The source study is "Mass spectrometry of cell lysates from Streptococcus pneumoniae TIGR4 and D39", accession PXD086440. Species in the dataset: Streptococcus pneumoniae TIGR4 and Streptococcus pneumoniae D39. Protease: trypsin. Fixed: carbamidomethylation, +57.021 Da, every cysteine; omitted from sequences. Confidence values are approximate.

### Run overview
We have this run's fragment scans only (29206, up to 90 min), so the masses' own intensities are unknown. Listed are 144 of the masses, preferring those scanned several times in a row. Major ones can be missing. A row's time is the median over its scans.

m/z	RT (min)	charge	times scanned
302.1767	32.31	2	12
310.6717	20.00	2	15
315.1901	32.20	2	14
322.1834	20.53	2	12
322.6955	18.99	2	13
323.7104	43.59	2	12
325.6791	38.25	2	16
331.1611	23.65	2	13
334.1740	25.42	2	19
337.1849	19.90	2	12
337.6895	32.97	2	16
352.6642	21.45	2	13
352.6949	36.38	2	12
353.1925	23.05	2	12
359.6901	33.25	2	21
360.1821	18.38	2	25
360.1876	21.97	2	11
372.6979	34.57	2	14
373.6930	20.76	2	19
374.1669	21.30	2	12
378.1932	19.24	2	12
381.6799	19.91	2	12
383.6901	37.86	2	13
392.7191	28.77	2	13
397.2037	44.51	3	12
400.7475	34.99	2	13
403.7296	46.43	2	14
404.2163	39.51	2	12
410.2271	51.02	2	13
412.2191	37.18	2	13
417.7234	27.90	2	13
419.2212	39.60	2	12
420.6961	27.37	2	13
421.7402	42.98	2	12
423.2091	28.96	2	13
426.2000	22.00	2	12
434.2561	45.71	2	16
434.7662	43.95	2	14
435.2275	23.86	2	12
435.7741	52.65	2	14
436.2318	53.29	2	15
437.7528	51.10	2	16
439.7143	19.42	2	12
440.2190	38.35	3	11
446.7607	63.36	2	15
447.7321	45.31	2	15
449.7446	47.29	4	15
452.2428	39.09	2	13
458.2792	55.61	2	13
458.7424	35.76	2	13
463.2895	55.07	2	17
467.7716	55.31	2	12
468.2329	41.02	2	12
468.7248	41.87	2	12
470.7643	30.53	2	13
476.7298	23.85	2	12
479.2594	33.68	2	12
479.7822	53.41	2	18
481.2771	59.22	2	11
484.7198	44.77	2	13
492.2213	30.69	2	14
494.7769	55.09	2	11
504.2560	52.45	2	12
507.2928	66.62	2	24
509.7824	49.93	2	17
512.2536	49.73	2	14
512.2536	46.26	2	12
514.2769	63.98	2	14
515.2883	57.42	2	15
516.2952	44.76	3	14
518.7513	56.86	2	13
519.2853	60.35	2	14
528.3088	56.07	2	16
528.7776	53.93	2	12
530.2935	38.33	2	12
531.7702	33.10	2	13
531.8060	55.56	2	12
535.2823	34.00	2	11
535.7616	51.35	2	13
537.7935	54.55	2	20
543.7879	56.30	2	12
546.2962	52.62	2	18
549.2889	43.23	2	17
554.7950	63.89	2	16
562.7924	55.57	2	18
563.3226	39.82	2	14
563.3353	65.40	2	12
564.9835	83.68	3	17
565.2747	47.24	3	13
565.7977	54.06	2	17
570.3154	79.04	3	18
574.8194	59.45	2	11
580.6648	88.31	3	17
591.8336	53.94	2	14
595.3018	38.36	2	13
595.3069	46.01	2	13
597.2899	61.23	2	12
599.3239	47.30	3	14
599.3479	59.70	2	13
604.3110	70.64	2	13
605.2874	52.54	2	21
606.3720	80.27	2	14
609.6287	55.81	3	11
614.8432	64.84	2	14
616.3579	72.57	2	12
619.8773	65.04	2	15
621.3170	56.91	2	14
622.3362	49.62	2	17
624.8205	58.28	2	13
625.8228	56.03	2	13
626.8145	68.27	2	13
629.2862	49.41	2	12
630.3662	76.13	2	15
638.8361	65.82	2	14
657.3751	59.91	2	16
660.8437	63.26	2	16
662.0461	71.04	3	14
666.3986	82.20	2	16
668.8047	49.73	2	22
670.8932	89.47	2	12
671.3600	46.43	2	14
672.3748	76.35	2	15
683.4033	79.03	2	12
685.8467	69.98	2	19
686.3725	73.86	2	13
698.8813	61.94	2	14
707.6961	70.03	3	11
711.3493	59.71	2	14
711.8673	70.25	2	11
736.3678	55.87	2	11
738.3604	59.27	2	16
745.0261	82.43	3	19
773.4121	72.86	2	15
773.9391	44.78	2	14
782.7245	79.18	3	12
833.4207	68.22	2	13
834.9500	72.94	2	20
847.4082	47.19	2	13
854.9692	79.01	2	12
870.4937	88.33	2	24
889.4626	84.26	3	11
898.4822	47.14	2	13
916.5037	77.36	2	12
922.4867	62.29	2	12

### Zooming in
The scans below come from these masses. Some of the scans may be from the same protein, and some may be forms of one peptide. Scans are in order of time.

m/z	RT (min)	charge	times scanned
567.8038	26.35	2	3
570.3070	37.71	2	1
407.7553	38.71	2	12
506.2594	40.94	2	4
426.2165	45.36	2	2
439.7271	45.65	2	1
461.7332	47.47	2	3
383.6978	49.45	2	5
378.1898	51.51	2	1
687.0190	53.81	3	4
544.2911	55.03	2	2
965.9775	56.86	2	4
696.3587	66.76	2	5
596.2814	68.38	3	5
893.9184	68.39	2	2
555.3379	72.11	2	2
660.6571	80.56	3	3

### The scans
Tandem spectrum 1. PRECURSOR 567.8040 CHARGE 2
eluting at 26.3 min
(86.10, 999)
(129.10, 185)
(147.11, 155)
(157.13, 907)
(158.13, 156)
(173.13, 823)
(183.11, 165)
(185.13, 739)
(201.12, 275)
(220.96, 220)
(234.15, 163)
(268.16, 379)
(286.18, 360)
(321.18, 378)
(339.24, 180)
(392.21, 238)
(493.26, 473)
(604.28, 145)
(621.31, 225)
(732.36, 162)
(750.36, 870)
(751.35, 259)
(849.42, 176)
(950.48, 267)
Peak assignments: 86.10 is L/I immonium, 157.13 is a2, 750.36 is y7, 185.13 is b2, 493.26 is y5, 268.16 is b3-H2O, 321.18 is y3, 286.18 is b3, 950.48 is y9, 392.21 is y4, 129.10 is y1-H2O, 849.42 is y8, 234.15 is y2, 732.36 is y7-H2O, 147.11 is y1
What it could be: {"LATVEQTASSK": 0.99}
Source protein: DNA mismatch repair protein MutS (mutS, Q04I96)

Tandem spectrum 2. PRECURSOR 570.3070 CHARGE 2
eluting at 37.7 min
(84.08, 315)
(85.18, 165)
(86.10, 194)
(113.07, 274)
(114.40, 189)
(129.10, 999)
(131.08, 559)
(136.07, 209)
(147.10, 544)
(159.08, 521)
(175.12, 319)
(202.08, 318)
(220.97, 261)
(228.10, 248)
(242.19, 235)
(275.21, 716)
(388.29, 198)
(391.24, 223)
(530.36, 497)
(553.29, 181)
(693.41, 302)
Peak assignments: 129.10 is y1-H2O, 275.21 is y2, 131.08 is a2, 159.08 is b2, 530.36 is y5, 202.08 is internal SN, 84.08 is K-NH3 immonium, 228.10 is b3-H2O, 242.19 is internal IK, 136.07 is Y immonium, 388.29 is y3, 86.10 is L/I immonium
What it could be: {"ASSNSYAAIKK": 0.90}
Source protein: Trans-2-decenoyl-[acyl-carrier-protein] isomerase (fabM, Q8DR19)

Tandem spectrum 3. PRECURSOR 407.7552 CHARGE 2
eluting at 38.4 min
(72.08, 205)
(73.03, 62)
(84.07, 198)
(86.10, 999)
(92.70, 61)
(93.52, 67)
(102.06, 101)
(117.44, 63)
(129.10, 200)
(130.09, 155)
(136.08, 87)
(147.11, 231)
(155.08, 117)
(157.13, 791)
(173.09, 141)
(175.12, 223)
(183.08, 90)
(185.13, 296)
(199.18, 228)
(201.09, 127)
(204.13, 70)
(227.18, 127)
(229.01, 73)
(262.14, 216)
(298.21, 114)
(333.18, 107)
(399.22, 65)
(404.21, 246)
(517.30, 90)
Peak assignments: 86.10 is L/I immonium, 157.13 is a2, 185.13 is b2, 404.21 is y4, 147.11 is y1, 262.14 is y2, 129.10 is y1-H2O, 130.09 is y1-NH3, 298.21 is b3, 333.18 is y3, 517.30 is y5
What it could be: {"AIIIAADK": 0.99}
Source protein: PTS system, fructose specific IIABC components (SPD_0773, A0A0H2ZN94)

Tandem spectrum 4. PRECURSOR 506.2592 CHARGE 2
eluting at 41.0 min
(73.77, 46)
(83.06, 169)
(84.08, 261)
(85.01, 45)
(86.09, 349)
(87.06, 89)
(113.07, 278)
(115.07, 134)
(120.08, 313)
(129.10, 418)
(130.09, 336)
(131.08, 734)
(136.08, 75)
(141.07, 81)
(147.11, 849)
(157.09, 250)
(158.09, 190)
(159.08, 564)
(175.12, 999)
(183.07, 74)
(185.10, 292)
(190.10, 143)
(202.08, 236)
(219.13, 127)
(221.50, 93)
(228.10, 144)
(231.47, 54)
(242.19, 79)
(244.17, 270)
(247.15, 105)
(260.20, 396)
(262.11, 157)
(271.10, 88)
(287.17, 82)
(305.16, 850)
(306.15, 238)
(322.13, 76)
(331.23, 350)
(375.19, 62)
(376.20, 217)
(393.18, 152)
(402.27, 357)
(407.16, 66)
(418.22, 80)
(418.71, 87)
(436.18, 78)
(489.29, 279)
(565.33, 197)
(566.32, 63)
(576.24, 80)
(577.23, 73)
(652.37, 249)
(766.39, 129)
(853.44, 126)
Against scan 2, the neutral mass is about 128.10 Da lighter. Shared peaks include scan 2's b2. Shifted by that mass: scan 2's y3 to 260.20 (y2 here), y5 to 402.27 (y4 here).
Peak assignments: 131.08 is a2, 159.08 is b2, 260.20 is y2, 402.27 is y4, 331.23 is y3, 130.09 is y1-NH3, 84.08 is K-NH3 immonium, 652.37 is y6, 565.33 is y5, 393.18 is internal SYAA, 228.10 is b3-H2O, 853.44 is y8, 87.06 is N immonium, 418.71 is y8-NH3²⁺, 141.07 is b2-H2O, 418.22 is y8-H2O²⁺, 242.19 is y2-H2O, 436.18 is internal NSYA, 136.08 is Y immonium, 375.19 is y7-NH3²⁺
What it could be: {"ASSNSYAAIK": 0.99}
Source protein: Trans-2-decenoyl-[acyl-carrier-protein] isomerase (fabM, Q8DR19)

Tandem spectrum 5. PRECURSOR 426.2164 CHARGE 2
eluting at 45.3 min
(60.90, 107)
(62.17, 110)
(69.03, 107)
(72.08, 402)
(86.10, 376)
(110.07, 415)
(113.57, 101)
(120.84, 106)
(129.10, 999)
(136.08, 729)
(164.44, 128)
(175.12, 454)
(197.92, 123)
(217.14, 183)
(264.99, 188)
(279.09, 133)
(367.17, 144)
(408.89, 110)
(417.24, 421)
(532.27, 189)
Peak assignments: 129.10 is a2, 136.08 is Y immonium, 175.12 is y1, 417.24 is y3, 72.08 is V immonium, 86.10 is L/I immonium, 532.27 is y4
What it could be: {"GVYDIER": 0.85}
Source protein: DNA mismatch repair protein MutS (mutS, Q04I96)

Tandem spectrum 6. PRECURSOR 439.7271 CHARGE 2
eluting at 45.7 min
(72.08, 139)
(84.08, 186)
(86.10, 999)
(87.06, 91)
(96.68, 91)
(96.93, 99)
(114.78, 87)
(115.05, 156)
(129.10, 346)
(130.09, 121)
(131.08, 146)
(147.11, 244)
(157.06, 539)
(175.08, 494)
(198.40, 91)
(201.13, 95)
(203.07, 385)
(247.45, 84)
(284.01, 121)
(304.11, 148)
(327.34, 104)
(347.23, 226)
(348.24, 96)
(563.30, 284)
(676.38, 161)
Peak assignments: 86.10 is L/I immonium, 203.07 is b2, 129.10 is y1-H2O, 563.30 is y5, 147.11 is y1, 347.23 is y3, 84.08 is K-NH3 immonium, 676.38 is y6, 304.11 is internal TDS, 130.09 is y1-NH3
What it could be: {"SDLTDSLK": 0.99}
Source protein: DNA mismatch repair protein MutS (mutS, Q04I96)

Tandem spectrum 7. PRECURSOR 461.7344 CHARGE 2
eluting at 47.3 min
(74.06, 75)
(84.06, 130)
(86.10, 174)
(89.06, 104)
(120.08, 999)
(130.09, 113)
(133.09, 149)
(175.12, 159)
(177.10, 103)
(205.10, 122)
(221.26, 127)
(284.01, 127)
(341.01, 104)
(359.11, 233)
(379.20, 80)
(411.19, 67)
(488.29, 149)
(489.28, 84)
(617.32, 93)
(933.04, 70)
Peak assignments: 120.08 is F immonium, 86.10 is L/I immonium, 175.12 is y1, 488.29 is y4, 205.10 is b2, 177.10 is a2, 617.32 is y5, 379.20 is y7-H2O²⁺, 74.06 is T immonium
What it could be: {"FGTEELAR": 0.99}
Source protein: DNA mismatch repair protein MutS (mutS, Q04I96)

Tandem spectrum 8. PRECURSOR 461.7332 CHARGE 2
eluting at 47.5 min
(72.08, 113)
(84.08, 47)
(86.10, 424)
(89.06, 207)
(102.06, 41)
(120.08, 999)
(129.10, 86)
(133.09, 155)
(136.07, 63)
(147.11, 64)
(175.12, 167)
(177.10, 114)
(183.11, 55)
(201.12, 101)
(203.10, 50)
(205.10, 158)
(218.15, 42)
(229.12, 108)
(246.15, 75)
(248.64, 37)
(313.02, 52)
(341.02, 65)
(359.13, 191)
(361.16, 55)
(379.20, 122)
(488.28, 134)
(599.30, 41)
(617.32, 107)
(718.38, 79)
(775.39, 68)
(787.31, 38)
Same precursor as scan 7 and at about the same time. Shared peaks include scan 7's b2, y1, y4 and y5.
Peak assignments: 120.08 is F immonium, 86.10 is L/I immonium, 175.12 is y1, 205.10 is b2, 488.28 is y4, 379.20 is y7-H2O²⁺, 177.10 is a2, 617.32 is y5, 718.38 is y6, 246.15 is y2, 775.39 is y7, 599.30 is y5-H2O, 102.06 is E immonium
What it could be: {"FGTEELAR": 0.99}
Source protein: DNA mismatch repair protein MutS (mutS, Q04I96)

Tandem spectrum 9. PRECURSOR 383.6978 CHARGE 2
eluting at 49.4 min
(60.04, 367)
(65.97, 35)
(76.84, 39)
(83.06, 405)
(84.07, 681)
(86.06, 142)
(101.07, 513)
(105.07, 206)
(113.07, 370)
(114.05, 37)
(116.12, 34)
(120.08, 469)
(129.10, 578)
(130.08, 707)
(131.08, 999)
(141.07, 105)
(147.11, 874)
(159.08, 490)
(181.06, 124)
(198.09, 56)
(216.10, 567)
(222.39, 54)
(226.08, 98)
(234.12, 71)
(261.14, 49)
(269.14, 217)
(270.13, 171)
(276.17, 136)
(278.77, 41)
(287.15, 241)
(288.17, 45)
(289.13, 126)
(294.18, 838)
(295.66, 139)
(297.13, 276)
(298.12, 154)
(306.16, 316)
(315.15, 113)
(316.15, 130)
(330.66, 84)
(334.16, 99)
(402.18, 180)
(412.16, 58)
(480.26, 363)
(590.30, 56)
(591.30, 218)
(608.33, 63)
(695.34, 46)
Peak assignments: no assignments
What it could be: unassigned

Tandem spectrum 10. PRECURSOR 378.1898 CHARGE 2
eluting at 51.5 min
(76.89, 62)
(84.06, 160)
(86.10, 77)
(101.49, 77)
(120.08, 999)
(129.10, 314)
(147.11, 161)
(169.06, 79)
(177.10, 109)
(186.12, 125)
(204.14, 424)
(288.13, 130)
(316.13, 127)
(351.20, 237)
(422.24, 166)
Peak assignments: 120.08 is F immonium, 204.14 is y2, 129.10 is y1-H2O, 351.20 is y3, 422.24 is y4, 147.11 is y1, 316.13 is b3-H2O, 186.12 is y2-H2O, 169.06 is b2-H2O
What it could be: {"EGFAFGK": 0.90}
Source protein: PTS system, fructose specific IIABC components (SPD_0773, A0A0H2ZN94)

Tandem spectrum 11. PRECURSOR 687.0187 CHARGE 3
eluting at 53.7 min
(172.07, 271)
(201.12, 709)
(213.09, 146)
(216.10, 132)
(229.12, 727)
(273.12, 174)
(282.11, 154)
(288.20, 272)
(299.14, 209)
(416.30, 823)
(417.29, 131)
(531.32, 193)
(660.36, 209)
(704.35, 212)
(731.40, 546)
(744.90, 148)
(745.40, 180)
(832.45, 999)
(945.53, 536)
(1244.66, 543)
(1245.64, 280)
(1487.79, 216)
Peak assignments: 832.45 is y7, 416.30 is y3, 229.12 is b2, 201.12 is a2, 731.40 is y6, 1244.66 is y11, 945.53 is y8, 172.07 is internal NG, 1487.79 is y14, 660.36 is y5, 531.32 is y4, 273.12 is internal TNG, 216.10 is internal TN
What it could be: {"VETNGASGVGNQLTAEDIRK": 0.90}
Source protein: PTS system, fructose specific IIABC components (SPD_0773, A0A0H2ZN94)

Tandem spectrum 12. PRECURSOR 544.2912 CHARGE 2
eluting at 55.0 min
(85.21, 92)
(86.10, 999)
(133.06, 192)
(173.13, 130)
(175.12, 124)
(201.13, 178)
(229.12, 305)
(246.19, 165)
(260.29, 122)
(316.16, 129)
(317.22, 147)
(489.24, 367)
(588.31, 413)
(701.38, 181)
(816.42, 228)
Peak assignments: 86.10 is L/I immonium, 588.31 is y5, 489.24 is y4, 816.42 is y7, 701.38 is y6, 175.12 is y1
What it could be: {"ASLDLVENAR": 0.99}
Source protein: DNA mismatch repair protein MutS (mutS, Q04I96)

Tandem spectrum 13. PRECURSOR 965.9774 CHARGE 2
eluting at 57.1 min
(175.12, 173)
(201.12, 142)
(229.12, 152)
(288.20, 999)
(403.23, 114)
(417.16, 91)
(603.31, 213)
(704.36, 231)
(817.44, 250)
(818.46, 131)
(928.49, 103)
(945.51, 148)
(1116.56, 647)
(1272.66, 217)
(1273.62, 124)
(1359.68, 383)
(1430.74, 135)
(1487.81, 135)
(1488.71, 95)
Relative to scan 11, the neutral mass is about 128.09 Da lighter. Recurring here: scan 11's b2. Moved by the same mass: scan 11's y3 to 288.20 (y2 here), y4 to 403.23 (y3 here), y6 to 603.31 (y5 here), y7 to 704.36 (y6 here), y8 to 817.44 (y7 here).
Peak assignments: 288.20 is y2, 1116.56 is y10, 1359.68 is y13, 817.44 is y7, 704.36 is y6, 1272.66 is y12, 603.31 is y5, 175.12 is y1, 229.12 is b2, 945.51 is y8, 201.12 is a2, 1430.74 is y14, 403.23 is y3, 928.49 is y8-NH3
What it could be: {"VETNGASGVGNQLTAEDIR": 0.99}
Source protein: PTS system, fructose specific IIABC components (SPD_0773, A0A0H2ZN94)

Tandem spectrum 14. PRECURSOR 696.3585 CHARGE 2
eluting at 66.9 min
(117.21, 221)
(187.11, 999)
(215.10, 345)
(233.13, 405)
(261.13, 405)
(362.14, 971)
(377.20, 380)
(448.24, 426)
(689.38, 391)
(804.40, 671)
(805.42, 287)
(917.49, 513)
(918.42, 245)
Peak assignments: 187.11 is a2, 362.14 is b3, 804.40 is y7, 917.49 is y8, 448.24 is y4, 233.13 is internal M[+15.9949]L-CO, 261.13 is internal M[+15.9949]L, 689.38 is y6, 377.20 is y3, 215.10 is b2
What it could be: {"DVM[+15.9949]LLDLQATEK": 0.99}
Source protein: PTS system, fructose specific IIABC components (SPD_0773, A0A0H2ZN94)

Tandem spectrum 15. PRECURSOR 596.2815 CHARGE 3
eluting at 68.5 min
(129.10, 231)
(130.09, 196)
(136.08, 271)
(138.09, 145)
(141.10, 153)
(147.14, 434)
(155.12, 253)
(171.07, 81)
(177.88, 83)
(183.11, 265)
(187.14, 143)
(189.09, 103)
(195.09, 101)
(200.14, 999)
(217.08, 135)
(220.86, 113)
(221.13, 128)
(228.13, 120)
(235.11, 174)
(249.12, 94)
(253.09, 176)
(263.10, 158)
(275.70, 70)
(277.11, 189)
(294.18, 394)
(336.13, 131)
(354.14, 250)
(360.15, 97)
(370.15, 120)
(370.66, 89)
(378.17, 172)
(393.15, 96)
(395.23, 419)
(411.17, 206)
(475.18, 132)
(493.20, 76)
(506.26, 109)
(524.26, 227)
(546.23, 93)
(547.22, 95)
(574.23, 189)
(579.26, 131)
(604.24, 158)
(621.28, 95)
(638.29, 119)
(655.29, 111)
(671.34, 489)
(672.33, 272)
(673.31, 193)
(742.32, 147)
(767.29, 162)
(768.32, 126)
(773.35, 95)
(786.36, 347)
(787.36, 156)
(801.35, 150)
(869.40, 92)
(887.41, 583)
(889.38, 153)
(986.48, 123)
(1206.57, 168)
Peak assignments: 200.14 is a2, 887.41 is y7, 671.34 is y5, 395.23 is y3, 294.18 is y2, 786.36 is y6, 136.08 is Y immonium, 354.14 is internal TDH, 129.10 is y1-H2O, 524.26 is y4, 130.09 is y1-NH3, 253.09 is internal DH, 235.11 is internal DF-CO, 378.17 is internal FET, 1206.57 is y10, 263.10 is internal DF, 801.35 is b7, 217.08 is internal TD, 336.13 is internal TDH-H2O, 986.48 is y8, 228.13 is b2, 638.29 is b6, 506.26 is y4-H2O, 189.09 is internal TD-CO, 360.15 is internal FET-H2O, 773.35 is a7, 869.40 is y7-H2O
What it could be: {"NLTDHGYVTDFETFK": 0.99}
Source protein: a variant or close relative of PTS system, fructose specific IIABC components (SPD_0773, A0A0H2ZN94)

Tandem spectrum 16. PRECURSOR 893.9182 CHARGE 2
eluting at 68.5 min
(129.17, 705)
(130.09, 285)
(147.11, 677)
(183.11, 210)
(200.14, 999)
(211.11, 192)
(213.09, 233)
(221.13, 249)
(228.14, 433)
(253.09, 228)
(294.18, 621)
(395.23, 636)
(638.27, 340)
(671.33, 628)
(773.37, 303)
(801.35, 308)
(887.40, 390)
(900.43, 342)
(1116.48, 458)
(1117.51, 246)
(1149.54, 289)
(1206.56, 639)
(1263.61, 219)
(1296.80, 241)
The same neutral mass as scan 15, at another charge and at about the same time. Shared peaks include that scan's b2, b7, y2, y3, y7 and y10.
Peak assignments: 200.14 is a2, 147.11 is y1, 1206.56 is y10, 395.23 is y3, 294.18 is y2, 1116.48 is b10, 228.14 is b2, 887.40 is y7, 900.43 is b8, 801.35 is b7, 1149.54 is y9, 130.09 is y1-NH3, 211.11 is b2-NH3
What it could be: {"NLTDHGYVTDFETFK": 0.99}
Source protein: a variant or close relative of PTS system, fructose specific IIABC components (SPD_0773, A0A0H2ZN94)

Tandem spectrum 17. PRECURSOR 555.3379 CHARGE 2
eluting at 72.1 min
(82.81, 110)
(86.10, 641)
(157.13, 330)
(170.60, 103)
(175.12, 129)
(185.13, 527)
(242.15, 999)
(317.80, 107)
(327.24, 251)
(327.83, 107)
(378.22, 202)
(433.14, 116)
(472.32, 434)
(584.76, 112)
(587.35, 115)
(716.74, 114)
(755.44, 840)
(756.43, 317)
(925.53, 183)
Peak assignments: 242.15 is b3, 755.44 is y7, 86.10 is L/I immonium, 185.13 is b2, 472.32 is y4, 157.13 is a2, 378.22 is y7²⁺, 925.53 is y9, 175.12 is y1, 587.35 is y5
What it could be: {"IAGLPADLLAR": 0.99}
Source protein: DNA mismatch repair protein MutS (mutS, Q04I96)

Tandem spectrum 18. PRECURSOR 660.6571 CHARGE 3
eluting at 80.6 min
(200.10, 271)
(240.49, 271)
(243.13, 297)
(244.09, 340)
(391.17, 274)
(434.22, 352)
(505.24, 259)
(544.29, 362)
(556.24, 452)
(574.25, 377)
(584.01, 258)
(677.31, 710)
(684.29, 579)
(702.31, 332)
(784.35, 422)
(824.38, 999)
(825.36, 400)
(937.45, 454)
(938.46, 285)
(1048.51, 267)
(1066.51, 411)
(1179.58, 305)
Peak assignments: 824.38 is y7, 677.31 is y6, 684.29 is b7-H2O, 937.45 is y8, 556.24 is b6-H2O, 784.35 is b8-NH3, 1066.51 is y9, 574.25 is b6, 434.22 is y4, 244.09 is internal DQ, 702.31 is b7, 1179.58 is y10, 200.10 is b2, 1048.51 is y9-H2O
What it could be: {"QATSADQVIELFDQASEK": 0.99}
Source protein: PTS system, fructose specific IIABC components (SPD_0773, A0A0H2ZN94)

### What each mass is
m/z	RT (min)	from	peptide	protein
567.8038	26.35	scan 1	LATVEQTASSK	mutS
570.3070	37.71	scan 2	ASSNSYAAIKK	fabM
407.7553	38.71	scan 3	AIIIAADK	PTS system, fructose specific IIABC components (A0A0H2ZN94)
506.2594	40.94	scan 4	ASSNSYAAIK	fabM
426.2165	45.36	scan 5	GVYDIER	mutS
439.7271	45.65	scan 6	SDLTDSLK	mutS
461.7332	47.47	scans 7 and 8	FGTEELAR	mutS
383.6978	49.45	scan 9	unknown	-
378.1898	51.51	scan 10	EGFAFGK	PTS system, fructose specific IIABC components (A0A0H2ZN94)
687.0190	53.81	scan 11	VETNGASGVGNQLTAEDIRK	PTS system, fructose specific IIABC components (A0A0H2ZN94)
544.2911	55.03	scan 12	ASLDLVENAR	mutS
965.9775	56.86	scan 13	VETNGASGVGNQLTAEDIR	PTS system, fructose specific IIABC components (A0A0H2ZN94)
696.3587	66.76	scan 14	DVM[+15.9949]LLDLQATEK	PTS system, fructose specific IIABC components (A0A0H2ZN94)
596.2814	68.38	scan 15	NLTDHGYVTDFETFK	a variant or close relative of PTS system, fructose specific IIABC components (A0A0H2ZN94)
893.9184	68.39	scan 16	NLTDHGYVTDFETFK	a variant or close relative of PTS system, fructose specific IIABC components (A0A0H2ZN94)
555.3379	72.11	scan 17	IAGLPADLLAR	mutS
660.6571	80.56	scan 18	QATSADQVIELFDQASEK	PTS system, fructose specific IIABC components (A0A0H2ZN94)

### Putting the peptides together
- Scans 1, 5, 6, 7, 8, 12 and 17: 6 peptides of DNA mismatch repair protein MutS (mutS, Q04I96). These scans cover residues 212-222, 258-267, 323-337, 488-495 and 766-776 of its 844 residues.
- Scans 2 and 4: 2 peptides of Trans-2-decenoyl-[acyl-carrier-protein] isomerase (fabM, Q8DR19). These scans cover residues 203-213 of its 261 residues.
- Scans 3, 10, 11, 13, 14, 15, 16 and 18: 7 peptides of PTS system, fructose specific IIABC components (SPD_0773, A0A0H2ZN94) or of its close relatives.